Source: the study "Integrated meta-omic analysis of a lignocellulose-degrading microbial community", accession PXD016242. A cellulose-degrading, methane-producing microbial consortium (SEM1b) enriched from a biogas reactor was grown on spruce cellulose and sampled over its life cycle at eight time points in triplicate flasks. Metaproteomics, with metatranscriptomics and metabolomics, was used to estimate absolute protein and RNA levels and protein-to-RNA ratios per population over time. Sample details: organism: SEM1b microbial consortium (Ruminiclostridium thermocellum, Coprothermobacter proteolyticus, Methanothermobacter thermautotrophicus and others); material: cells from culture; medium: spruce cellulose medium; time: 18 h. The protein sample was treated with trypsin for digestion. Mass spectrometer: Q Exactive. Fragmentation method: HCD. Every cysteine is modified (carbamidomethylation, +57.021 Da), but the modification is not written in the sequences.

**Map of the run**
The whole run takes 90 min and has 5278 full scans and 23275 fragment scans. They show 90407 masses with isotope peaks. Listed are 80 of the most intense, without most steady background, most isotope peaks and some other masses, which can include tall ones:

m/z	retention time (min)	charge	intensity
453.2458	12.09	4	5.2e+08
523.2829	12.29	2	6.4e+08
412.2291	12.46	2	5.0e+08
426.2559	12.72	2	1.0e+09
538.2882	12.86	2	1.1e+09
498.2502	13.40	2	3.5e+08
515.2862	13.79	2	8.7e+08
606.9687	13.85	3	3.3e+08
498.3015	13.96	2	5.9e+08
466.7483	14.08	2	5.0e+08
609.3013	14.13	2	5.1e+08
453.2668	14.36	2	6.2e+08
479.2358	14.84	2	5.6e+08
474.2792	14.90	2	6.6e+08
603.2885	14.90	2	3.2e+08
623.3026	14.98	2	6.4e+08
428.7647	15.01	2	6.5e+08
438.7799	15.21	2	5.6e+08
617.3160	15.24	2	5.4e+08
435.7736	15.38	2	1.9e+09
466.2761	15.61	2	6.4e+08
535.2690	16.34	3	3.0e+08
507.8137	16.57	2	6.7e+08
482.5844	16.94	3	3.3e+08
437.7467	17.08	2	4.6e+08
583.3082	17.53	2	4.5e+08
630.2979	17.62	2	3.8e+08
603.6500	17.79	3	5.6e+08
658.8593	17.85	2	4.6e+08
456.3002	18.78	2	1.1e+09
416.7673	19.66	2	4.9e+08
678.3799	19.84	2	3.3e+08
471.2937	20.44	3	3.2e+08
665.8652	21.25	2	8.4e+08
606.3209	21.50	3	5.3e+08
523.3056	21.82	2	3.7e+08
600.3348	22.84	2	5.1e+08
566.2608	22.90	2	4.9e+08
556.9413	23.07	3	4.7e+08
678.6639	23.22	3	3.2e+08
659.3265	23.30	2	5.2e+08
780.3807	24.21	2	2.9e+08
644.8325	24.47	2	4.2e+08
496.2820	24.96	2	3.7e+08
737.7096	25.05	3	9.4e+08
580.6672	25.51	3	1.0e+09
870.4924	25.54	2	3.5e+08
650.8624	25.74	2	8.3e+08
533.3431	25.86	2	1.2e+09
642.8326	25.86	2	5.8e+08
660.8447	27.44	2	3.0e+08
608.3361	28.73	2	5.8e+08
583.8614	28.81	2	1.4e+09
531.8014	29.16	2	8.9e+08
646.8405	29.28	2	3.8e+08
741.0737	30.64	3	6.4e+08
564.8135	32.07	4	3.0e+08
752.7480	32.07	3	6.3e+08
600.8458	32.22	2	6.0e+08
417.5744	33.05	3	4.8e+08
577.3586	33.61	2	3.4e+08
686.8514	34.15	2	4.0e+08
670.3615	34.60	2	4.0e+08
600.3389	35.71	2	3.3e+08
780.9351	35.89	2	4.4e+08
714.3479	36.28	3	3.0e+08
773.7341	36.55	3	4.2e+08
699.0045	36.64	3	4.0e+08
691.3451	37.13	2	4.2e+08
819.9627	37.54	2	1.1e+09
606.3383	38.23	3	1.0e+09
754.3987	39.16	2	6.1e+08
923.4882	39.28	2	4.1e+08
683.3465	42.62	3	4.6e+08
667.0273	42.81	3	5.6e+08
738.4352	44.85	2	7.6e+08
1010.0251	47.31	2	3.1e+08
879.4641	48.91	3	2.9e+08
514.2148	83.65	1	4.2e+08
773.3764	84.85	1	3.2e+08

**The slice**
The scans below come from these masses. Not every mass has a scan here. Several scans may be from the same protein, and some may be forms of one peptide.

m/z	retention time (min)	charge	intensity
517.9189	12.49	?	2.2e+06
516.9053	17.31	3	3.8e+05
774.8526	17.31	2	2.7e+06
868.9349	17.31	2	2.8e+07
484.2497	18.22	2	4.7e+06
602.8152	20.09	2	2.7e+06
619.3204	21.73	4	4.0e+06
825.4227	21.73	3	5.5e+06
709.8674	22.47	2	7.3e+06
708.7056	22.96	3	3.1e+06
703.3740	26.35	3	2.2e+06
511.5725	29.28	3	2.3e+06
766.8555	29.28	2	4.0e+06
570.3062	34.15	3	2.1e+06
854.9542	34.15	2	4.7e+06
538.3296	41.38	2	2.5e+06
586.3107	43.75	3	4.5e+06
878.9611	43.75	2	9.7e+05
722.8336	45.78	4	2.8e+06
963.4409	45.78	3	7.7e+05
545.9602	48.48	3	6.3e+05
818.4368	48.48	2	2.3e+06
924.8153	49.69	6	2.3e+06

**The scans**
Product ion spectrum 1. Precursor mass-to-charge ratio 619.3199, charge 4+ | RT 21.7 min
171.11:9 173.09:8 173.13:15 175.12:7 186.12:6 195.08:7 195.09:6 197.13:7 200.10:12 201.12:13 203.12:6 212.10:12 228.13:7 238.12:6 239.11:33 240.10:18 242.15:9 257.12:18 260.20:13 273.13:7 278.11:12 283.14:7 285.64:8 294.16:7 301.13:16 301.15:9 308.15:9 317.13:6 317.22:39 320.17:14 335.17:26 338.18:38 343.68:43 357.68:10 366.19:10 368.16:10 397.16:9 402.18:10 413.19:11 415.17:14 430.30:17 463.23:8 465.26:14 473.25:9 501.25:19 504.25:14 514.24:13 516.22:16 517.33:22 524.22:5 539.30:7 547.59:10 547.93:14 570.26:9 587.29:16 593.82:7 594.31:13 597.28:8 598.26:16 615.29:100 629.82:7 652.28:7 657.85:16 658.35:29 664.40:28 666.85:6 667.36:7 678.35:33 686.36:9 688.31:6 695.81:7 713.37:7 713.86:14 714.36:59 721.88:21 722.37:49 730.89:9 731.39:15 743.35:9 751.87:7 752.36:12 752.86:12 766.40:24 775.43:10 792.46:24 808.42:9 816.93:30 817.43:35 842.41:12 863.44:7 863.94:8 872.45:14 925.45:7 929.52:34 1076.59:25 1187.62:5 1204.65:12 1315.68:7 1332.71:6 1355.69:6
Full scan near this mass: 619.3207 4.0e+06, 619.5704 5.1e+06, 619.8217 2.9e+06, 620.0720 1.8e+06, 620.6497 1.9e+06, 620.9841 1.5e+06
Interpretation: VTHYNVQTAQQQFHQFSLGLK (99%)
Source protein: DNA sulfur modification protein DndB (Cthe_1151, A3DEK4, Acetivibrio thermocellus)
Ions assigned:
* 260.20 = y2
* 317.22 = y3
* 430.30 = y4
* 517.33 = y5
* 664.40 = y6
* 792.46 = y7
* 929.52 = y8
* 465.26 = y8 2+
* 1076.59 = y9
* 1204.65 = y10
* 1332.71 = y11
* 666.85 = y11 2+
* 730.89 = y12 2+
* 766.40 = y13 2+
* 816.93 = y14 2+
* 201.12 = b2
* 338.18 = b3
* 501.25 = b4
* 615.29 = b5
* 308.15 = b5 2+
* 714.36 = b6
* 357.68 = b6 2+
* 842.41 = b7
* 775.43 = y7-NH3
* 1187.62 = y10-NH3
* 593.82 = y10-H2O 2+
* 594.31 = y10-NH3 2+
* 1315.68 = y11-NH3
* 657.85 = y11-H2O 2+
* 658.35 = y11-NH3 2+
* 721.88 = y12-H2O 2+
* 722.37 = y12-NH3 2+
* 808.42 = y14-NH3 2+
* 872.45 = y15-NH3 2+
* 320.17 = b3-H2O
* 597.28 = b5-H2O
* 598.26 = b5-NH3
* 413.19 = b7-NH3 2+
* 925.45 = b8-H2O
* 463.23 = b8-H2O 2+
* 173.13 = a2
* 473.25 = a4
* 587.29 = a5
* 686.36 = a6
* 171.11 = internal LG
* 173.09 = internal TA
* 200.10 = internal AQ
* 228.13 = internal VQ
* 239.11 = internal TH
* 257.12 = internal QQ
* 273.13 = internal HY-CO
* 278.11 = internal YN
* 283.14 = internal QTA-H2O
* 301.13 = internal HY
* 301.15 = internal QTA
* 402.18 = internal THY
* 415.17 = internal HYN
* 514.24 = internal HYNV
* 516.22 = internal THYN
* 667.36 = y11 2+ isotope
* 731.39 = y12 2+ isotope
* 817.43 = y14 2+ isotope

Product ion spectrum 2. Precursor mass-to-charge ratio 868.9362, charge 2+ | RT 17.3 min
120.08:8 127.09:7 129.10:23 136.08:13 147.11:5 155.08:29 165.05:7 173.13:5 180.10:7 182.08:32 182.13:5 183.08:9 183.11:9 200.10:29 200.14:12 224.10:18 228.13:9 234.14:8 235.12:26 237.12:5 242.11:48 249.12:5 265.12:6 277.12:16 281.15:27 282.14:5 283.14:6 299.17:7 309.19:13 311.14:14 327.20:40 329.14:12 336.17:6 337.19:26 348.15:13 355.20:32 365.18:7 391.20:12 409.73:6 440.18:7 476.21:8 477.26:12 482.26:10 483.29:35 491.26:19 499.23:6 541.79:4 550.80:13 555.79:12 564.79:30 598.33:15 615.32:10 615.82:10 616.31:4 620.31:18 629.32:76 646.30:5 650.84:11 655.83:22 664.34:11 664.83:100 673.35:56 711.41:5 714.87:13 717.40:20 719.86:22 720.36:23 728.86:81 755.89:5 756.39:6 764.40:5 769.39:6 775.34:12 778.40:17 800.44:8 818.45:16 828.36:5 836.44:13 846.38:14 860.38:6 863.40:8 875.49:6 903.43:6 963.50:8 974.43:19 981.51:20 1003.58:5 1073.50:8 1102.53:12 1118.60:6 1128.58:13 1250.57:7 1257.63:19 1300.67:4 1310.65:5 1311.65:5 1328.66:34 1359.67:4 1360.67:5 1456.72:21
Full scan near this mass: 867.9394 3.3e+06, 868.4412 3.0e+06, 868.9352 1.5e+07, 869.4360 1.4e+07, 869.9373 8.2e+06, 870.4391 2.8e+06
Interpretation: unidentified

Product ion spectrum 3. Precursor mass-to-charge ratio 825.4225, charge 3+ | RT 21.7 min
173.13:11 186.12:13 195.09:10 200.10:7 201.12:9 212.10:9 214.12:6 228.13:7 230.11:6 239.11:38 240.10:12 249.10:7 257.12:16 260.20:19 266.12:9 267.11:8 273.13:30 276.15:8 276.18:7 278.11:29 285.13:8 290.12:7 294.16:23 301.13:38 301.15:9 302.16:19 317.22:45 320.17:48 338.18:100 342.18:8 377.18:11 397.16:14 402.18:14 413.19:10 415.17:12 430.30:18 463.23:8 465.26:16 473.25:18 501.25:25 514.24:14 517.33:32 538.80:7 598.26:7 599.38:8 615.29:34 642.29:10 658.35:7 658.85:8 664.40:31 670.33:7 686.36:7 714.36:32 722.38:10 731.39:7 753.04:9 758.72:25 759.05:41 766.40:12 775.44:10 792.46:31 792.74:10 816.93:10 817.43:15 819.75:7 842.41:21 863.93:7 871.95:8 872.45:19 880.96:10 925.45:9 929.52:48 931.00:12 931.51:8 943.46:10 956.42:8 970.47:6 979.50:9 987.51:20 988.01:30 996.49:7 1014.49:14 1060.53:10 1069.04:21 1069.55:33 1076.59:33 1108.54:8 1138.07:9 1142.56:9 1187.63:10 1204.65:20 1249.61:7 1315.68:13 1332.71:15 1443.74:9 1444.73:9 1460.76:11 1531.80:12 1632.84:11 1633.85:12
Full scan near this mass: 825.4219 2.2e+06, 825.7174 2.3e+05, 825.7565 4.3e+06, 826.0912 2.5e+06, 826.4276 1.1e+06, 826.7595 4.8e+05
The same neutral mass as scan 1, in a different charge state and at about the same time. Recurring here: that scan's y7, y8, y8 2+, y9, y10, y11, y13 2+ and y14 2+.
Interpretation: VTHYNVQTAQQQFHQFSLGLK (99%)
Source protein: DNA sulfur modification protein DndB (Cthe_1151, A3DEK4, Acetivibrio thermocellus)
Ions assigned:
* 260.20 = y2
* 317.22 = y3
* 430.30 = y4
* 517.33 = y5
* 664.40 = y6
* 792.46 = y7
* 929.52 = y8
* 465.26 = y8 2+
* 1076.59 = y9
* 538.80 = y9 2+
* 1204.65 = y10
* 1332.71 = y11
* 1460.76 = y12
* 1531.80 = y13
* 766.40 = y13 2+
* 1632.84 = y14
* 816.93 = y14 2+
* 880.96 = y15 2+
* 987.51 = y17 2+
* 1069.04 = y18 2+
* 758.72 = y19 3+
* 201.12 = b2
* 338.18 = b3
* 501.25 = b4
* 615.29 = b5
* 714.36 = b6
* 842.41 = b7
* 943.46 = b8
* 1014.49 = b9
* 1142.56 = b10
* 775.44 = y7-NH3
* 1187.63 = y10-NH3
* 1315.68 = y11-NH3
* 658.35 = y11-NH3 2+
* 1443.74 = y12-NH3
* 722.38 = y12-NH3 2+
* 871.95 = y15-H2O 2+
* 872.45 = y15-NH3 2+
* 1060.53 = y18-NH3 2+
* 320.17 = b3-H2O
* 598.26 = b5-NH3
* 413.19 = b7-NH3 2+
* 925.45 = b8-H2O
* 463.23 = b8-H2O 2+
* 996.49 = b9-H2O
* 970.47 = b16-H2O 2+
* 173.13 = a2
* 473.25 = a4
* 686.36 = a6
* 819.75 = precursor-NH3 3+
* 186.12 = internal NV-CO
* 200.10 = internal AQ
* 212.10 = internal QT-H2O
* 214.12 = internal NV
* 228.13 = internal VQ
* 230.11 = internal QT
* 239.11 = internal TH
* 257.12 = internal QQ
* 266.12 = internal HQ
* 273.13 = internal HY-CO
* 278.11 = internal YN
* 285.13 = internal FH
* 301.13 = internal HY
* 301.15 = internal QTA
* 342.18 = internal NVQ
* 377.18 = internal YNV
* 402.18 = internal THY
* 415.17 = internal HYN
* 514.24 = internal HYNV
* 658.85 = y11-NH3 2+ isotope
* 759.05 = y19 3+ isotope
* 817.43 = y14 2+ isotope
* 988.01 = y17 2+ isotope
* 1069.55 = y18 2+ isotope
* 1444.73 = y12-NH3 isotope
* 1633.85 = y14 isotope

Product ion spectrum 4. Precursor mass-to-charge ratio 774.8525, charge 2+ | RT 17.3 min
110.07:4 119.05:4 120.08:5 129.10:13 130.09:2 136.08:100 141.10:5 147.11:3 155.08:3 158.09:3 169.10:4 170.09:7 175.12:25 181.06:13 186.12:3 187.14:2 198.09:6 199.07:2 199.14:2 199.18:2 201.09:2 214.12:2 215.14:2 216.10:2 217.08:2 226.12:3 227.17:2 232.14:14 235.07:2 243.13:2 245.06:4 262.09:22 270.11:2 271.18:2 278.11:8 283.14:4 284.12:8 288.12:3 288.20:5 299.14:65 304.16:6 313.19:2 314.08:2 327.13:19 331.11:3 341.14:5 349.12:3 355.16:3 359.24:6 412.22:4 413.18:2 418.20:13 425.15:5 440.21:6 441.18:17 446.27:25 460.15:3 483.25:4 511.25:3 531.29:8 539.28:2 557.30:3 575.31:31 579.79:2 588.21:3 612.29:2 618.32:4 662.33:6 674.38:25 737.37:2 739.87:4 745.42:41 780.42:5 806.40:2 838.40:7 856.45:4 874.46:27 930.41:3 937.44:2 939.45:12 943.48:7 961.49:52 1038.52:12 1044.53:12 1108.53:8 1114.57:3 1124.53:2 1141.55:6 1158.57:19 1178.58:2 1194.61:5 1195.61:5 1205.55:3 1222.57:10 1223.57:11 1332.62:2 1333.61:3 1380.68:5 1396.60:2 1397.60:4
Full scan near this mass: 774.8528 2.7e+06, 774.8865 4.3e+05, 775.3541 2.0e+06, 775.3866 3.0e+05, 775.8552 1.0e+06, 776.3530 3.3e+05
Interpretation: YYNM(+15.99)SEAVESALR (99%)
Source protein: UDP-galactopyranose mutase (glf, B5Y7Q4, Coprothermobacter proteolyticus)
Ions assigned:
* 175.12 = y1
* 288.20 = y2
* 359.24 = y3
* 446.27 = y4
* 575.31 = y5
* 674.38 = y6
* 745.42 = y7
* 874.46 = y8
* 961.49 = y9
* 1108.53 = y10
* 1222.57 = y11
* 327.13 = b2
* 441.18 = b3
* 588.21 = b4
* 158.09 = y1-NH3
* 271.18 = y2-NH3
* 557.30 = y5-H2O
* 856.45 = y8-H2O
* 943.48 = y9-H2O
* 1044.53 = y10-CH4SO
* 1158.57 = y11-CH4SO
* 1205.55 = y11-NH3
* 299.14 = a2
* 413.18 = a3
* 199.07 = internal SE-H2O
* 201.09 = internal EA
* 217.08 = internal SE
* 235.07 = internal M(+15.99)S
* 262.09 = internal NM(+15.99)
* 270.11 = internal SEA-H2O
* 278.11 = internal YN
* 288.12 = internal SEA
* 331.11 = internal NM(+15.99)S-H2O
* 349.12 = internal NM(+15.99)S
* 425.15 = internal YNM(+15.99)
* 136.08 = Imm-Y
* 1223.57 = y11 isotope

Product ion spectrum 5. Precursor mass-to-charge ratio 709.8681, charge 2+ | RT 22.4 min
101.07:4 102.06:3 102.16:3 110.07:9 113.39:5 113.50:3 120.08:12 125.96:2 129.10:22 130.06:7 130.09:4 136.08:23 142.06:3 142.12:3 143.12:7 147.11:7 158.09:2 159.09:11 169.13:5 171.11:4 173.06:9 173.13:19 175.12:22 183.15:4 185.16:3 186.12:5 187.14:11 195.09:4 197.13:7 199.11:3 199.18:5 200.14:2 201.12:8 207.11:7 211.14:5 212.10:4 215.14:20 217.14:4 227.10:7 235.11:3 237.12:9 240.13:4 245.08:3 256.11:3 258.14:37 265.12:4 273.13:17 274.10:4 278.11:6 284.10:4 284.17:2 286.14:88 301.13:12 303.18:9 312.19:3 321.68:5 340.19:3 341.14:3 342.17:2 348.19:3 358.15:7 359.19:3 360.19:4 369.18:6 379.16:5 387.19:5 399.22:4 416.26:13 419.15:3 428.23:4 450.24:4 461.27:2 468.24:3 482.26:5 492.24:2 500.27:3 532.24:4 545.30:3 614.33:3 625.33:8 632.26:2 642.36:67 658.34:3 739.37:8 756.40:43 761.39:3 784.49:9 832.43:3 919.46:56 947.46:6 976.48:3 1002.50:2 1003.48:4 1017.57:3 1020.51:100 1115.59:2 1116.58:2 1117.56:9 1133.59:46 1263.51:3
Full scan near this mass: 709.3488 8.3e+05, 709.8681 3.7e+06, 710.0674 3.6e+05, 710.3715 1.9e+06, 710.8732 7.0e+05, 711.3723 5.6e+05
Interpretation: DGIITYNPEIQR (99%)
Source protein: DNA sulfur modification protein DndB (Cthe_1151, A3DEK4, Acetivibrio thermocellus)
Ions assigned:
* 175.12 = y1
* 303.18 = y2
* 416.26 = y3
* 545.30 = y4
* 642.36 = y5
* 756.40 = y6
* 919.46 = y7
* 1020.51 = y8
* 1133.59 = y9
* 173.06 = b2
* 286.14 = b3
* 399.22 = b4
* 500.27 = b5
* 158.09 = y1-NH3
* 625.33 = y5-NH3
* 739.37 = y6-NH3
* 1002.50 = y8-H2O
* 1115.59 = y9-H2O
* 482.26 = b5-H2O
* 258.14 = a3
* 143.12 = internal GI-CO
* 171.11 = internal GI
* 187.14 = internal IT-CO
* 197.13 = internal IT-H2O
* 199.11 = internal PE-CO
* 212.10 = internal NP
* 215.14 = internal IT
* 227.10 = internal PE
* 237.12 = internal TY-CO
* 265.12 = internal TY
* 278.11 = internal YN
* 340.19 = internal PEI
* 341.14 = internal NPE
* 379.16 = internal TYN
* 468.24 = internal PEIQ
* 492.24 = internal ITYN
* 101.07 = Imm-Q
* 102.06 = Imm-E
* 136.08 = Imm-Y

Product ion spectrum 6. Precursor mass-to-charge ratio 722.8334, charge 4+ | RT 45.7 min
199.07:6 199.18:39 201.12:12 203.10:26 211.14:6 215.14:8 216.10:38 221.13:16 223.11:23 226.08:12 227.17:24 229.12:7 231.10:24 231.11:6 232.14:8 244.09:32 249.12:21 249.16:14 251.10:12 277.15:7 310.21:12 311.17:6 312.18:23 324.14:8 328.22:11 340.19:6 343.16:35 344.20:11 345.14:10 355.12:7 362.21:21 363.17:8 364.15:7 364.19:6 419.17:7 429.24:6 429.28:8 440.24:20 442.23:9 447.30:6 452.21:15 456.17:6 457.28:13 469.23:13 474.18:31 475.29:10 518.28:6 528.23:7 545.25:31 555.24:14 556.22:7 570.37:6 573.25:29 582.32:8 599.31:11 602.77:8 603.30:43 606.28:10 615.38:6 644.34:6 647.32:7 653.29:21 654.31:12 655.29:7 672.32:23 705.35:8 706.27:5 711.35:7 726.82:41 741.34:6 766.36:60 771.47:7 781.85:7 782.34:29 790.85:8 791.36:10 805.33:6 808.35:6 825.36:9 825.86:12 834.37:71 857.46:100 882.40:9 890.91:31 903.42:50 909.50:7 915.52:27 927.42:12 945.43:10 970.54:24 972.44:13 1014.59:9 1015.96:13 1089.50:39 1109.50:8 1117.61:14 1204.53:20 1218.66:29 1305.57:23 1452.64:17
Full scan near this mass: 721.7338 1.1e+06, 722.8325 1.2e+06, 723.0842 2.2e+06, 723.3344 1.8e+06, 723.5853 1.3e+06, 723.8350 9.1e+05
Interpretation: TENEVVWSYLSQFTDWHYYQHR (99%)
Source protein: UDP-galactopyranose mutase (glf, B5Y7Q4, Coprothermobacter proteolyticus)
Ions assigned:
* 312.18 = y2
* 440.24 = y3
* 603.30 = y4
* 766.36 = y5
* 903.42 = y6
* 452.21 = y6 2+
* 1089.50 = y7
* 545.25 = y7 2+
* 1204.53 = y8
* 602.77 = y8 2+
* 1305.57 = y9
* 653.29 = y9 2+
* 1452.64 = y10
* 726.82 = y10 2+
* 790.85 = y11 2+
* 834.37 = y12 2+
* 890.91 = y13 2+
* 972.44 = y14 2+
* 1015.96 = y15 2+
* 231.10 = b2
* 345.14 = b3
* 474.18 = b4
* 573.25 = b5
* 672.32 = b6
* 945.43 = b8
* 781.85 = y11-H2O 2+
* 782.34 = y11-NH3 2+
* 825.36 = y12-H2O 2+
* 825.86 = y12-NH3 2+
* 882.40 = y13-NH3 2+
* 456.17 = b4-H2O
* 555.24 = b5-H2O
* 556.22 = b5-NH3
* 654.31 = b6-H2O
* 655.29 = b6-NH3
* 927.42 = b8-H2O
* 203.10 = a2
* 201.12 = internal LS
* 216.10 = internal SQ
* 221.13 = internal FT-CO
* 223.11 = internal SY-CO
* 226.08 = internal EN-H2O
* 229.12 = internal EV
* 231.11 = internal FT-H2O
* 244.09 = internal EN
* 249.12 = internal FT
* 249.16 = internal YL-CO
* 251.10 = internal SY
* 277.15 = internal YL
* 324.14 = internal WH
* 343.16 = internal NEV
* 363.17 = internal SQF
* 364.15 = internal FTD
* 364.19 = internal SYL
* 442.23 = internal NEVV
* 791.36 = y11 2+ isotope

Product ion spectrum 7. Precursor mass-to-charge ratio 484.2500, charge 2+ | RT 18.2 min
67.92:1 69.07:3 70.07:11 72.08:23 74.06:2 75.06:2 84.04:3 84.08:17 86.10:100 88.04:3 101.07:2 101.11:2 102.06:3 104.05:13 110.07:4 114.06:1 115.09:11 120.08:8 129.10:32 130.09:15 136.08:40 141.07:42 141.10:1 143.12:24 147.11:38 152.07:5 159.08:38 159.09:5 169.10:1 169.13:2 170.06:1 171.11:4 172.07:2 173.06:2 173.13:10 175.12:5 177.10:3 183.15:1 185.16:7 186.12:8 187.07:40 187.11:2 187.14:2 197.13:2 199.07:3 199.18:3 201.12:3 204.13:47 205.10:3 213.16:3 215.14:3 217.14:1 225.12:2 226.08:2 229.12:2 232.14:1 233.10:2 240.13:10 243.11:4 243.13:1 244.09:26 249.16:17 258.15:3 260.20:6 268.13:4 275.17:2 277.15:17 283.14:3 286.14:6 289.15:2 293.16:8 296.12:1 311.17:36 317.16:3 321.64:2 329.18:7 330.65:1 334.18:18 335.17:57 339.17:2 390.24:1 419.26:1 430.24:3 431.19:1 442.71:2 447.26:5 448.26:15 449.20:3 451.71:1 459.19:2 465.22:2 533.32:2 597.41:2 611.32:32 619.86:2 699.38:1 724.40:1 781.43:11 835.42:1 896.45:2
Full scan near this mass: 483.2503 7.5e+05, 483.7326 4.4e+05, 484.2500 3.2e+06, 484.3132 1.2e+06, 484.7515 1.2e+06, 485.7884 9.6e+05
Interpretation: ADGIYIMGK (99%)
Source protein: UDP-galactopyranose mutase (glf, B5Y7Q4, Coprothermobacter proteolyticus)
Ions assigned:
* 147.11 = y1
* 204.13 = y2
* 335.17 = y3
* 448.26 = y4
* 611.32 = y5
* 724.40 = y6
* 781.43 = y7
* 896.45 = y8
* 187.07 = b2
* 244.09 = b3
* 129.10 = y1-H2O
* 130.09 = y1-NH3
* 186.12 = y2-H2O
* 187.11 = y2-NH3
* 317.16 = y3-H2O
* 226.08 = b3-H2O
* 339.17 = b4-H2O
* 159.08 = a2
* 143.12 = internal GI-CO
* 171.11 = internal GI
* 173.06 = internal DG
* 249.16 = internal IY-CO
* 277.15 = internal IY
* 286.14 = internal DGI
* 334.18 = internal GIY
* 390.24 = internal IYI
* 447.26 = internal GIYI
* 449.20 = internal DGIY
* 465.22 = internal YIMG
* 84.08 = Imm-K-NH3
* 86.10 = Imm-L/I
* 88.04 = Imm-D
* 101.11 = Imm-K
* 104.05 = Imm-M
* 136.08 = Imm-Y

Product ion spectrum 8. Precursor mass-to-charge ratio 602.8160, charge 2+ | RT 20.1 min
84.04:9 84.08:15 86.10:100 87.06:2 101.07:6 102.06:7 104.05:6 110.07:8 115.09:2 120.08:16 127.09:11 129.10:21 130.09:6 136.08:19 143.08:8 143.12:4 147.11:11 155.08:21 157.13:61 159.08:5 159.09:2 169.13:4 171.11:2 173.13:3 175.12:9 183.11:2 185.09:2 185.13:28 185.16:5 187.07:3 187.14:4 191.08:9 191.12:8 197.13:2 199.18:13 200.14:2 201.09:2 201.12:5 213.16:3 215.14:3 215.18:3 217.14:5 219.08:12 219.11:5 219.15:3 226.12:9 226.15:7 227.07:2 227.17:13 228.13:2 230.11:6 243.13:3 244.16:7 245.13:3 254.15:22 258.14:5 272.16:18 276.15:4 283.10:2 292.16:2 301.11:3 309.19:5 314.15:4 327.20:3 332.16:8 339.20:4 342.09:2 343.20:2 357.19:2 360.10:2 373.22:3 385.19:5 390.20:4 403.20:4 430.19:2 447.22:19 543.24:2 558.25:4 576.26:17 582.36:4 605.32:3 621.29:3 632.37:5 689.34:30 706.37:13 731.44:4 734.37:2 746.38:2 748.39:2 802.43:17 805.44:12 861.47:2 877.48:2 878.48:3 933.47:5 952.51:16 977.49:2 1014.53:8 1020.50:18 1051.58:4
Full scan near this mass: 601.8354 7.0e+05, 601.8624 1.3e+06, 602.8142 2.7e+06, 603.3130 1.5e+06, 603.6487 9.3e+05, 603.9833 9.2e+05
Interpretation: ALSMILEGNEK (99%)
Source protein: DNA sulfur modification protein DndB (Cthe_1151, A3DEK4, Acetivibrio thermocellus)
Ions assigned:
* 147.11 = y1
* 276.15 = y2
* 390.20 = y3
* 447.22 = y4
* 576.26 = y5
* 689.34 = y6
* 802.43 = y7
* 933.47 = y8
* 1020.50 = y9
* 185.13 = b2
* 272.16 = b3
* 403.20 = b4
* 129.10 = y1-H2O
* 130.09 = y1-NH3
* 258.14 = y2-H2O
* 430.19 = y4-NH3
* 558.25 = y5-H2O
* 254.15 = b3-H2O
* 385.19 = b4-H2O
* 157.13 = a2
* 244.16 = a3
* 159.08 = internal EG-CO
* 173.13 = internal LS-CO
* 183.11 = internal LS-H2O
* 187.07 = internal EG
* 191.08 = internal SM-CO
* 199.18 = internal IL-CO
* 201.12 = internal LS
* 215.14 = internal LE-CO
* 217.14 = internal MI-CO
* 219.08 = internal SM
* 227.17 = internal IL
* 243.13 = internal LE
* 245.13 = internal MI
* 283.10 = internal EGN-H2O
* 301.11 = internal EGN
* 314.15 = internal LSM-H2O
* 332.16 = internal LSM
* 84.04 = Imm-E-H2O
* 84.08 = Imm-K-NH3
* 86.10 = Imm-L/I
* 87.06 = Imm-N
* 102.06 = Imm-E
* 104.05 = Imm-M

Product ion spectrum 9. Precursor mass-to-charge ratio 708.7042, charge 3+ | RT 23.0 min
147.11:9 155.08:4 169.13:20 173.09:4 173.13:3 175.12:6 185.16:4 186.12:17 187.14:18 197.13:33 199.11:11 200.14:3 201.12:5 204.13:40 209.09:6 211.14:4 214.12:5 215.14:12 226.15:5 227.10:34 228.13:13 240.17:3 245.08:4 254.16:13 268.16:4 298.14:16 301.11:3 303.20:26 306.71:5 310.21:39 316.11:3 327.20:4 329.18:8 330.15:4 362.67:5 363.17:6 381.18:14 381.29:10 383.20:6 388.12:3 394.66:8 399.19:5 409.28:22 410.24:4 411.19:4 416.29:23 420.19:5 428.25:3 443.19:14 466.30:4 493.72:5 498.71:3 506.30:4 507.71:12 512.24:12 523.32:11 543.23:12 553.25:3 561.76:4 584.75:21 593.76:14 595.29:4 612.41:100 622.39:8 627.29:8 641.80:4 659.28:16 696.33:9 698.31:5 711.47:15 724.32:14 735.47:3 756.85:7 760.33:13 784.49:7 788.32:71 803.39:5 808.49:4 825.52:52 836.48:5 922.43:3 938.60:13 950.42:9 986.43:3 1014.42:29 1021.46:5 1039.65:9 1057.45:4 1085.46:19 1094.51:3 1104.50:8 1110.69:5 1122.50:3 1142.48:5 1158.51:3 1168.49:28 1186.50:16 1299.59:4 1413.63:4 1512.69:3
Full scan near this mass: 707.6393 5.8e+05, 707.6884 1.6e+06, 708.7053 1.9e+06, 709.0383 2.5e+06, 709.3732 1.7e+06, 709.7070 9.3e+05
Interpretation: RPEEM(+15.99)EPEATINVPVLVGK (99%)
Source protein: UDP-galactopyranose mutase (glf, B5Y7Q4, Coprothermobacter proteolyticus)
Ions assigned:
* 147.11 = y1
* 204.13 = y2
* 303.20 = y3
* 416.29 = y4
* 612.41 = y6
* 306.71 = y6 2+
* 711.47 = y7
* 825.52 = y8
* 938.60 = y9
* 1039.65 = y10
* 1110.69 = y11
* 254.16 = b2
* 383.20 = b3
* 512.24 = b4
* 659.28 = b5
* 330.15 = b5 2+
* 788.32 = b6
* 394.66 = b6 2+
* 443.19 = b7 2+
* 1014.42 = b8
* 507.71 = b8 2+
* 1085.46 = b9
* 543.23 = b9 2+
* 1186.50 = b10
* 593.76 = b10 2+
* 1299.59 = b11
* 1413.63 = b12
* 1512.69 = b13
* 756.85 = b13 2+
* 186.12 = y2-H2O
* 808.49 = y8-NH3
* 724.32 = b6-CH4SO
* 950.42 = b8-CH4SO
* 498.71 = b8-H2O 2+
* 1021.46 = b9-CH4SO
* 1122.50 = b10-CH4SO
* 1168.49 = b10-H2O
* 584.75 = b10-H2O 2+
* 698.31 = b12-H2O 2+
* 760.33 = a6
* 986.43 = a8
* 1057.45 = a9
* 1158.51 = a10
* 155.08 = internal AT-H2O
* 169.13 = internal VP-CO
* 173.09 = internal AT
* 187.14 = internal TI-CO
* 197.13 = internal VP
* 199.11 = internal PE-CO
* 200.14 = internal IN-CO
* 209.09 = internal PE-H2O
* 214.12 = internal NV
* 215.14 = internal TI
* 227.10 = internal PE
* 228.13 = internal IN
* 298.14 = internal PEA
* 310.21 = internal PVL
* 327.20 = internal INV
* 329.18 = internal TIN
* 399.19 = internal PEAT
* 409.28 = internal VPVL
* 410.24 = internal NVPV
* 428.25 = internal TINV
* 466.30 = internal PVLVG

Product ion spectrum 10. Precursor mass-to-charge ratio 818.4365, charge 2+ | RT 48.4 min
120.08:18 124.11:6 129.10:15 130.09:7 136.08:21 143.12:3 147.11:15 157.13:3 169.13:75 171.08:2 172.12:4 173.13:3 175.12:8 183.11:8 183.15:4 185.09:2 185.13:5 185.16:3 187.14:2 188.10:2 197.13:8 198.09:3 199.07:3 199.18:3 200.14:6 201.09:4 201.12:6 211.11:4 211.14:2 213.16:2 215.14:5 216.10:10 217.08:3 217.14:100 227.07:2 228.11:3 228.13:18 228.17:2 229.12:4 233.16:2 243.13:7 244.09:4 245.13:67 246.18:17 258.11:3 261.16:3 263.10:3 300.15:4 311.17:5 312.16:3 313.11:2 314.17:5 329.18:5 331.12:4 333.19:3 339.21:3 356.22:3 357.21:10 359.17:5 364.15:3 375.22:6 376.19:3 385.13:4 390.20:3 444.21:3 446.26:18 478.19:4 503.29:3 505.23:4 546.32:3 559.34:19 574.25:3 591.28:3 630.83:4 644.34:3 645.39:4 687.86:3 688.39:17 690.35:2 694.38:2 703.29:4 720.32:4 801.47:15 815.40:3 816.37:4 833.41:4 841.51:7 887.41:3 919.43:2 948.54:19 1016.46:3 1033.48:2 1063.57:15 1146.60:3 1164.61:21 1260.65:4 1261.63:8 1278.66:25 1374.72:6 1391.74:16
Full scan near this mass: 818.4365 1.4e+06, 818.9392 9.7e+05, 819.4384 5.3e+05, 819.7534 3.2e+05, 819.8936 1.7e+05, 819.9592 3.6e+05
Interpretation: LMLNTDFLELAEVK (99%)
Source protein: UDP-galactopyranose mutase (glf, B5Y7Q4, Coprothermobacter proteolyticus)
Ions assigned:
* 147.11 = y1
* 246.18 = y2
* 375.22 = y3
* 446.26 = y4
* 559.34 = y5
* 688.39 = y6
* 801.47 = y7
* 948.54 = y8
* 1063.57 = y9
* 1164.61 = y10
* 1278.66 = y11
* 1391.74 = y12
* 245.13 = b2
* 129.10 = y1-H2O
* 130.09 = y1-NH3
* 228.17 = y2-H2O
* 357.21 = y3-H2O
* 1146.60 = y10-H2O
* 1260.65 = y11-H2O
* 630.83 = y11-H2O 2+
* 1374.72 = y12-NH3
* 687.86 = y12-NH3 2+
* 217.14 = a2
* 157.13 = internal LA-CO
* 185.13 = internal LA
* 188.10 = internal NT-CO
* 198.09 = internal NT-H2O
* 199.07 = internal TD-H2O
* 200.14 = internal LN-CO
* 201.09 = internal AE
* 201.12 = internal EV-CO
* 211.11 = internal EV-H2O
* 215.14 = internal LE-CO
* 216.10 = internal NT
* 217.08 = internal TD
* 228.13 = internal LN
* 229.12 = internal EV
* 233.16 = internal FL-CO
* 243.13 = internal LE
* 261.16 = internal FL
* 263.10 = internal DF
* 300.15 = internal AEV
* 311.17 = internal LNT-H2O
* 313.11 = internal NTD-H2O
* 314.17 = internal ELA
* 329.18 = internal LNT
* 331.12 = internal NTD
* 356.22 = internal LEL
* 359.17 = internal MLN
* 364.15 = internal TDF
* 376.19 = internal DFL
* 390.20 = internal FLE
* 444.21 = internal LNTD
* 478.19 = internal NTDF
* 503.29 = internal FLEL
* 505.23 = internal DFLE
* 120.08 = Imm-F

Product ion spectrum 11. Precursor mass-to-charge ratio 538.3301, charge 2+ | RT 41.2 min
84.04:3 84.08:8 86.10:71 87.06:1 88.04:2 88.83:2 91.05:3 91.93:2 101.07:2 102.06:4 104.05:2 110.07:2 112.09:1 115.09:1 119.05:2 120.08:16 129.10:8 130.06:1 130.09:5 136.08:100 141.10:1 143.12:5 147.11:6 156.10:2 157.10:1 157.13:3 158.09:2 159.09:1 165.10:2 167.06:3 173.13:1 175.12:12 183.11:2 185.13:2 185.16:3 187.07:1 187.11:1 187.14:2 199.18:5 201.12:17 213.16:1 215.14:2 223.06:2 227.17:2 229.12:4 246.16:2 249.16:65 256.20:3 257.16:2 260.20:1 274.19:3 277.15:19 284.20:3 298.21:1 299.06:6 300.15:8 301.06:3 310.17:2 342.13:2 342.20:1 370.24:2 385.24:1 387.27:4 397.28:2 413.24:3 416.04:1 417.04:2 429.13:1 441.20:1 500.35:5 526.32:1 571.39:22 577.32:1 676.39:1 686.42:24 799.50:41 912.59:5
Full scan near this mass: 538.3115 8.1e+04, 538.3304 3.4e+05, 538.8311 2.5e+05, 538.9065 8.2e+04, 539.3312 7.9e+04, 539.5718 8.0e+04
Interpretation: YLLDALLVR (99%)
Source protein: serine-type D-Ala-D-Ala carboxypeptidase (Cthe_1231, A3DET4, Acetivibrio thermocellus)
Ions assigned:
* 175.12 = y1
* 274.19 = y2
* 387.27 = y3
* 500.35 = y4
* 571.39 = y5
* 686.42 = y6
* 799.50 = y7
* 912.59 = y8
* 277.15 = b2
* 158.09 = y1-NH3
* 257.16 = y2-NH3
* 370.24 = y3-NH3
* 249.16 = a2
* 157.13 = internal AL-CO
* 185.13 = internal AL
* 185.16 = internal LV-CO
* 187.07 = internal DA
* 199.18 = internal LL-CO
* 201.12 = internal LD-CO
* 213.16 = internal LV
* 227.17 = internal LL
* 229.12 = internal LD
* 298.21 = internal ALL
* 300.15 = internal LDA
* 342.20 = internal LLD
* 397.28 = internal ALLV
* 413.24 = internal LLDA
* 86.10 = Imm-L/I
* 88.04 = Imm-D
* 112.09 = Imm-R-NH3
* 136.08 = Imm-Y

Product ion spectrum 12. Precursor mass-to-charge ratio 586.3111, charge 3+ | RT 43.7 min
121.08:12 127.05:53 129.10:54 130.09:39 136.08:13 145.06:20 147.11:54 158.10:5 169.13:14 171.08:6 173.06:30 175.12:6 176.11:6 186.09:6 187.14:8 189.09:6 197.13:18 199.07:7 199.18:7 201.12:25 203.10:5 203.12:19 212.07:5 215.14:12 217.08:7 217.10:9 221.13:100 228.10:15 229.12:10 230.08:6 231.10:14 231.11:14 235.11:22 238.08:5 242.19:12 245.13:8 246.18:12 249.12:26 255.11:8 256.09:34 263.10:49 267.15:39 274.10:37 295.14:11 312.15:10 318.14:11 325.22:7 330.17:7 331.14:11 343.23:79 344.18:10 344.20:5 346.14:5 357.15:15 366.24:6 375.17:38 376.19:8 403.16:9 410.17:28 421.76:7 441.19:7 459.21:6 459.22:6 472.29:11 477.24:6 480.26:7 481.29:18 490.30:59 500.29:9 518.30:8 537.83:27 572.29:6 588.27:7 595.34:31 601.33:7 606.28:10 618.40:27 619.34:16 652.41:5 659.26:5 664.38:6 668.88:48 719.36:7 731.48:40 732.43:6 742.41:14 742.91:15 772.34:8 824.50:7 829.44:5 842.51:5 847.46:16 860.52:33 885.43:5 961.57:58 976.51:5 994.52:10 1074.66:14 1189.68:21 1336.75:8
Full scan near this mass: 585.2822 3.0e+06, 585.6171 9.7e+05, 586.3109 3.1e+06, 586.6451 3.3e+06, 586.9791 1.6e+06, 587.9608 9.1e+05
Interpretation: GDTFFDLTELKFPVK (99%)
Source protein: DNA sulfur modification protein DndB (Cthe_1151, A3DEK4, Acetivibrio thermocellus)
Ions assigned:
* 147.11 = y1
* 246.18 = y2
* 343.23 = y3
* 490.30 = y4
* 618.40 = y5
* 731.48 = y6
* 366.24 = y6 2+
* 860.52 = y7
* 961.57 = y8
* 481.29 = y8 2+
* 1074.66 = y9
* 537.83 = y9 2+
* 1189.68 = y10
* 595.34 = y10 2+
* 1336.75 = y11
* 668.88 = y11 2+
* 742.41 = y12 2+
* 173.06 = b2
* 274.10 = b3
* 129.10 = y1-H2O
* 130.09 = y1-NH3
* 325.22 = y3-H2O
* 472.29 = y4-H2O
* 842.51 = y7-H2O
* 421.76 = y7-H2O 2+
* 256.09 = b3-H2O
* 403.16 = b4-H2O
* 145.06 = a2
* 169.13 = internal PV-CO
* 187.14 = internal LT-CO
* 189.09 = internal DT-CO
* 197.13 = internal PV
* 199.07 = internal DT-H2O
* 201.12 = internal DL-CO
* 203.10 = internal TE-CO
* 215.14 = internal LT
* 217.08 = internal DT
* 221.13 = internal TF-CO
* 229.12 = internal DL
* 231.10 = internal TE
* 231.11 = internal TF-H2O
* 235.11 = internal FD-CO
* 242.19 = internal LK
* 245.13 = internal FP
* 249.12 = internal TF
* 263.10 = internal FD
* 267.15 = internal FF-CO
* 295.14 = internal FF
* 312.15 = internal DLT-H2O
* 330.17 = internal DLT
* 344.18 = internal LTE
* 344.20 = internal FPV
* 376.19 = internal FDL
* 410.17 = internal FFD
* 459.21 = internal DLTE
* 477.24 = internal FDLT
* 518.30 = internal ELKF
* 742.91 = y12 2+ isotope

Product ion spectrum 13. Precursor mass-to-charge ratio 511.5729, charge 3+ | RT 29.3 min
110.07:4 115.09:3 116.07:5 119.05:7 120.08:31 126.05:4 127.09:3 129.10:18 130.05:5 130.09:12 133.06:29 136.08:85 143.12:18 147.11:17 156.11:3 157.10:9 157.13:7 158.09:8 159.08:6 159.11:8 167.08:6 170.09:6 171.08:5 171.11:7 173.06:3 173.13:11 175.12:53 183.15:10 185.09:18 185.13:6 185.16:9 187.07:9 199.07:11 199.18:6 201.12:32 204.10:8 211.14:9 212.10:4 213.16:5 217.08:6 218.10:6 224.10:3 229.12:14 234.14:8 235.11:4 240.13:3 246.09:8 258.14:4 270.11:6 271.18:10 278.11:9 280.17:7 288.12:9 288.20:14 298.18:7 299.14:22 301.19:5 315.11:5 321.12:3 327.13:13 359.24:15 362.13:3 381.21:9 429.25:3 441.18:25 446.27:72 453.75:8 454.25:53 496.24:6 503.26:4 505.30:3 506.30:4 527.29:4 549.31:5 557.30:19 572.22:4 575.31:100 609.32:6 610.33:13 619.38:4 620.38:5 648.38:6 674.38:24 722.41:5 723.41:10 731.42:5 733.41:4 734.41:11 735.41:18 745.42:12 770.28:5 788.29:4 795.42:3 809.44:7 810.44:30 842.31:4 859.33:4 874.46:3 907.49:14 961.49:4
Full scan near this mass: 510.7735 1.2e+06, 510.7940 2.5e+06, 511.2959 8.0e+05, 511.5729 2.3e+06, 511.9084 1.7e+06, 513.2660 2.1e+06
Relative to scan 4, the neutral mass is about 15.99 Da lighter. Shared peaks include scan 4's y2, y3, y4, y5, y6, y7, y8 and y9. Shifted by that mass: scan 4's b4 to 572.22.
Interpretation: YYNMSEAVESALR (99%)
Source protein: UDP-galactopyranose mutase (glf, B5Y7Q4, Coprothermobacter proteolyticus)
Ions assigned:
* 175.12 = y1
* 288.20 = y2
* 359.24 = y3
* 446.27 = y4
* 575.31 = y5
* 674.38 = y6
* 745.42 = y7
* 874.46 = y8
* 961.49 = y9
* 327.13 = b2
* 441.18 = b3
* 572.22 = b4
* 788.29 = b6
* 859.33 = b7
* 158.09 = y1-NH3
* 271.18 = y2-NH3
* 429.25 = y4-NH3
* 557.30 = y5-H2O
* 770.28 = b6-H2O
* 842.31 = b7-NH3
* 299.14 = a2
* 143.12 = internal AV-CO
* 157.13 = internal AL-CO
* 159.08 = internal SA
* 171.11 = internal AV
* 185.13 = internal AL
* 199.07 = internal SE-H2O
* 201.12 = internal VE-CO
* 217.08 = internal SE
* 218.10 = internal NM-CO
* 229.12 = internal VE
* 246.09 = internal NM
* 270.11 = internal SEA-H2O
* 278.11 = internal YN
* 288.12 = internal SEA
* 136.08 = Imm-Y

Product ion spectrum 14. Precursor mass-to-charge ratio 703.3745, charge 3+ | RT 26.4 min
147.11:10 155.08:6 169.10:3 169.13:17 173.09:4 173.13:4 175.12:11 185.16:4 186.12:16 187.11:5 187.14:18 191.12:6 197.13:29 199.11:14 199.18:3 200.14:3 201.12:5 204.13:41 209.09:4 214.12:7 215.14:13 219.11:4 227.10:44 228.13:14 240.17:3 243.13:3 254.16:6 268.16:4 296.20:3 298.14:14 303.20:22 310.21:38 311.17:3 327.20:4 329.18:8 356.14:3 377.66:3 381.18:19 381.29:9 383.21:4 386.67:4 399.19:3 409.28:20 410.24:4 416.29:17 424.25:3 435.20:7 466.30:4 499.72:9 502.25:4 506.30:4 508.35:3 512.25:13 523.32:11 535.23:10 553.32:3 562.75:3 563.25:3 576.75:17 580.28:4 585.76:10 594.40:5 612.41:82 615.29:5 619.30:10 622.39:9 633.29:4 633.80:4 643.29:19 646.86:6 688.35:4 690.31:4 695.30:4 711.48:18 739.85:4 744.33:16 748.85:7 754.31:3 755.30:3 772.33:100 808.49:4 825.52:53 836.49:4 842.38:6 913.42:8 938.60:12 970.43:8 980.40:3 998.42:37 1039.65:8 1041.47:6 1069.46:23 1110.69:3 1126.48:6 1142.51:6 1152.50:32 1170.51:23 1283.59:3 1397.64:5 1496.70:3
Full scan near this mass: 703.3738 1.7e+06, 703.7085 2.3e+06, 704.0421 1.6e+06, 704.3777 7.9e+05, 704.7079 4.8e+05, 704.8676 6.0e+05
Against scan 9, this peptide measures about 15.99 Da lighter. Shared peaks include that scan's y3, y4, y6, y7, y8, y9, y10 and y11. Moved by the same mass, divided by the ion's charge: scan 9's b5 to 643.29, b6 to 772.33, b6 2+ to 386.67, b7 2+ to 435.20, b8 to 998.42.
Interpretation: RPEEMEPEATINVPVLVGK (99%)
Source protein: UDP-galactopyranose mutase (glf, B5Y7Q4, Coprothermobacter proteolyticus)
Ions assigned:
* 147.11 = y1
* 204.13 = y2
* 303.20 = y3
* 416.29 = y4
* 612.41 = y6
* 711.48 = y7
* 825.52 = y8
* 938.60 = y9
* 1039.65 = y10
* 1110.69 = y11
* 254.16 = b2
* 383.21 = b3
* 512.25 = b4
* 643.29 = b5
* 772.33 = b6
* 386.67 = b6 2+
* 435.20 = b7 2+
* 998.42 = b8
* 499.72 = b8 2+
* 1069.46 = b9
* 535.23 = b9 2+
* 1170.51 = b10
* 585.76 = b10 2+
* 1283.59 = b11
* 1397.64 = b12
* 1496.70 = b13
* 748.85 = b13 2+
* 186.12 = y2-H2O
* 187.11 = y2-NH3
* 808.49 = y8-NH3
* 754.31 = b6-H2O
* 755.30 = b6-NH3
* 377.66 = b6-H2O 2+
* 980.40 = b8-H2O
* 1152.50 = b10-H2O
* 576.75 = b10-H2O 2+
* 633.29 = b11-H2O 2+
* 690.31 = b12-H2O 2+
* 739.85 = b13-H2O 2+
* 615.29 = a5
* 744.33 = a6
* 970.43 = a8
* 1041.47 = a9
* 1142.51 = a10
* 155.08 = internal AT-H2O
* 169.13 = internal VP-CO
* 173.09 = internal AT
* 187.14 = internal TI-CO
* 197.13 = internal VP
* 199.11 = internal PE-CO
* 200.14 = internal IN-CO
* 209.09 = internal PE-H2O
* 214.12 = internal NV
* 215.14 = internal TI
* 227.10 = internal PE
* 228.13 = internal IN
* 296.20 = internal VPV
* 298.14 = internal PEA
* 310.21 = internal PVL
* 311.17 = internal NVP
* 327.20 = internal INV
* 329.18 = internal TIN
* 356.14 = internal PEE
* 399.19 = internal PEAT
* 409.28 = internal VPVL
* 410.24 = internal NVPV
* 424.25 = internal INVP
* 466.30 = internal PVLVG
* 633.80 = b11-H2O 2+ isotope

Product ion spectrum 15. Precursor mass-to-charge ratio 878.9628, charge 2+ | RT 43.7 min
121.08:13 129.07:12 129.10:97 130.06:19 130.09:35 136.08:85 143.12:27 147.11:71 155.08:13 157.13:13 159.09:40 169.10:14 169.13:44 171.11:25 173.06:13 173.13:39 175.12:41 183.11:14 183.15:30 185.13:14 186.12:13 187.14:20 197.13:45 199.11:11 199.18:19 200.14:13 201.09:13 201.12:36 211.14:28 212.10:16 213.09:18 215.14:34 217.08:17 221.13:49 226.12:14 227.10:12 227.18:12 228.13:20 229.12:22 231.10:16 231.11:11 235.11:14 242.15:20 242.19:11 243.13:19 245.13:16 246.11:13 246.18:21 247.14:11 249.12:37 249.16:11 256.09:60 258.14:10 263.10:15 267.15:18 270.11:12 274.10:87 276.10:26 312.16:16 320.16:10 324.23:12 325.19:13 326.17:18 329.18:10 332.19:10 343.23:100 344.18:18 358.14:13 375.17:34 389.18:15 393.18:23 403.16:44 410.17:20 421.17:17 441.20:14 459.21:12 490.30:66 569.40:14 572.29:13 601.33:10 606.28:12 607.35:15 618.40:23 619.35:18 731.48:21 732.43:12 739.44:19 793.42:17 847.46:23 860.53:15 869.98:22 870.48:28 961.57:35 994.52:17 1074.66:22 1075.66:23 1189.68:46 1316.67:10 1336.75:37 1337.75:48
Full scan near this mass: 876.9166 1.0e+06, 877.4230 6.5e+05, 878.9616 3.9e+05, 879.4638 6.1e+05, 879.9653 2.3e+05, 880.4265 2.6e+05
The same neutral mass as scan 12, in a different charge state and at about the same time. The peaks in common include scan 12's y4, y5, y6, y7, y8, y9, y10 and y11.
Interpretation: GDTFFDLTELKFPVK (99%)
Source protein: DNA sulfur modification protein DndB (Cthe_1151, A3DEK4, Acetivibrio thermocellus)
Ions assigned:
* 147.11 = y1
* 246.18 = y2
* 343.23 = y3
* 490.30 = y4
* 618.40 = y5
* 731.48 = y6
* 860.53 = y7
* 961.57 = y8
* 1074.66 = y9
* 1189.68 = y10
* 1336.75 = y11
* 173.06 = b2
* 274.10 = b3
* 421.17 = b4
* 129.10 = y1-H2O
* 130.09 = y1-NH3
* 256.09 = b3-H2O
* 403.16 = b4-H2O
* 246.11 = a3
* 393.18 = a4
* 326.17 = internal LTE-H2O
* 344.18 = internal LTE
* 410.17 = internal FFD
* 459.21 = internal DLTE
* 1075.66 = y9 isotope
* 1337.75 = y11 isotope

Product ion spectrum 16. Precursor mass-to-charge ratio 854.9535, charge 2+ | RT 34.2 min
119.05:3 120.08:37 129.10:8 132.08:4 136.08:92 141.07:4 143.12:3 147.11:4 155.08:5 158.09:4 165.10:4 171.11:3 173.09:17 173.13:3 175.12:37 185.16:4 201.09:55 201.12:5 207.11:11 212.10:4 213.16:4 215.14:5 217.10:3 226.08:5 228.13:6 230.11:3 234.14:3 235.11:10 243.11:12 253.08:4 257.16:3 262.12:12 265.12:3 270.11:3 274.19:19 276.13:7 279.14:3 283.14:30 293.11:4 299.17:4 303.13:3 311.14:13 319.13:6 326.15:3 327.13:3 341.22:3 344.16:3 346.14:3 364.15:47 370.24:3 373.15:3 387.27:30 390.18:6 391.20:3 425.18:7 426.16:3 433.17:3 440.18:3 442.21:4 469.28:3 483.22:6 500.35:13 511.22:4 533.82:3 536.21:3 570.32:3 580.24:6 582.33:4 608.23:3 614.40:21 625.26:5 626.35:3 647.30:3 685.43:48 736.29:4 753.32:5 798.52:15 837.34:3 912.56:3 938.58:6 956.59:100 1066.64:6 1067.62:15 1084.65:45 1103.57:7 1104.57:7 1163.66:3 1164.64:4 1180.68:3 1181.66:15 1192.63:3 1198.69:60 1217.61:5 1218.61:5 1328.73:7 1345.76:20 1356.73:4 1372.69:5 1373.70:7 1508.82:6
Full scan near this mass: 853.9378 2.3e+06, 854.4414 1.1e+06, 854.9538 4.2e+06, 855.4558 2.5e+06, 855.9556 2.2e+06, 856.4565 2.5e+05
Interpretation: AEYFNQTGLANIIVR (99%)
Source protein: DNA sulfur modification protein DndB (Cthe_1151, A3DEK4, Acetivibrio thermocellus)
Ions assigned:
* 175.12 = y1
* 274.19 = y2
* 387.27 = y3
* 500.35 = y4
* 614.40 = y5
* 685.43 = y6
* 798.52 = y7
* 956.59 = y9
* 1084.65 = y10
* 1198.69 = y11
* 1345.76 = y12
* 1508.82 = y13
* 201.09 = b2
* 364.15 = b3
* 511.22 = b4
* 625.26 = b5
* 753.32 = b6
* 158.09 = y1-NH3
* 257.16 = y2-NH3
* 370.24 = y3-NH3
* 938.58 = y9-H2O
* 1066.64 = y10-H2O
* 1067.62 = y10-NH3
* 533.82 = y10-H2O 2+
* 1180.68 = y11-H2O
* 1181.66 = y11-NH3
* 1328.73 = y12-NH3
* 346.14 = b3-H2O
* 608.23 = b5-NH3
* 736.29 = b6-NH3
* 837.34 = b7-NH3
* 173.09 = a2
* 483.22 = a4
* 143.12 = internal GL-CO
* 171.11 = internal GL
* 185.16 = internal IV-CO
* 212.10 = internal QT-H2O
* 213.16 = internal IV
* 228.13 = internal NI
* 230.11 = internal QT
* 243.11 = internal NQ
* 262.12 = internal FN
* 265.12 = internal EY-CO
* 283.14 = internal YF-CO
* 293.11 = internal EY
* 299.17 = internal LAN
* 311.14 = internal YF
* 326.15 = internal NQT-H2O
* 341.22 = internal NII
* 344.16 = internal NQT
* 390.18 = internal FNQ
* 425.18 = internal YFN
* 440.18 = internal EYF
* 120.08 = Imm-F
* 136.08 = Imm-Y

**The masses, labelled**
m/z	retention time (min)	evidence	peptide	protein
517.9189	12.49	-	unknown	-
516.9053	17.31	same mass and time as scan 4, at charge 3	YYNM(+15.99)SEAVESALR	glf
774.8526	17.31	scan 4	YYNM(+15.99)SEAVESALR	glf
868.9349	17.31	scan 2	unknown	-
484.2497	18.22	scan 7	ADGIYIMGK	glf
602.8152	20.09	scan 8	ALSMILEGNEK	DNA sulfur modification protein DndB (A3DEK4)
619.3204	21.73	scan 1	VTHYNVQTAQQQFHQFSLGLK	DNA sulfur modification protein DndB (A3DEK4)
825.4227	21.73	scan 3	VTHYNVQTAQQQFHQFSLGLK	DNA sulfur modification protein DndB (A3DEK4)
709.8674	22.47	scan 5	DGIITYNPEIQR	DNA sulfur modification protein DndB (A3DEK4)
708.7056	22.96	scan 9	RPEEM(+15.99)EPEATINVPVLVGK	glf
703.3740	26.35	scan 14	RPEEMEPEATINVPVLVGK	glf
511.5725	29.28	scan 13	YYNMSEAVESALR	glf
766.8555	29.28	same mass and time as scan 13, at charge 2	YYNMSEAVESALR	glf
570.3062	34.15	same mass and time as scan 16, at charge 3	AEYFNQTGLANIIVR	DNA sulfur modification protein DndB (A3DEK4)
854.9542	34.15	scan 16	AEYFNQTGLANIIVR	DNA sulfur modification protein DndB (A3DEK4)
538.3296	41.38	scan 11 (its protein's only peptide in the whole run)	YLLDALLVR	serine-type D-Ala-D-Ala carboxypeptidase (A3DET4) (rests on one peptide)
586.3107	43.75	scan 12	GDTFFDLTELKFPVK	DNA sulfur modification protein DndB (A3DEK4)
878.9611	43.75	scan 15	GDTFFDLTELKFPVK	DNA sulfur modification protein DndB (A3DEK4)
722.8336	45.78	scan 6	TENEVVWSYLSQFTDWHYYQHR	glf
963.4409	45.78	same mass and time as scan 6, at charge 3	TENEVVWSYLSQFTDWHYYQHR	glf
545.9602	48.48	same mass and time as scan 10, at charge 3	LMLNTDFLELAEVK	glf
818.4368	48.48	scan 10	LMLNTDFLELAEVK	glf
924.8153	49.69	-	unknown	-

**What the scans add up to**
- Scans 1, 3, 5, 8, 12, 15 and 16: 5 peptides of DNA sulfur modification protein DndB (Cthe_1151, A3DEK4, Acetivibrio thermocellus). These scans cover residues 32-43, 120-166 and 172-186 of its 355 residues.
- Scans 4, 6, 7, 9, 10, 13 and 14: 5 peptides of UDP-galactopyranose mutase (glf, B5Y7Q4, Coprothermobacter proteolyticus). These scans cover residues 62-83, 164-182, 214-236 and 360-372 of its 379 residues.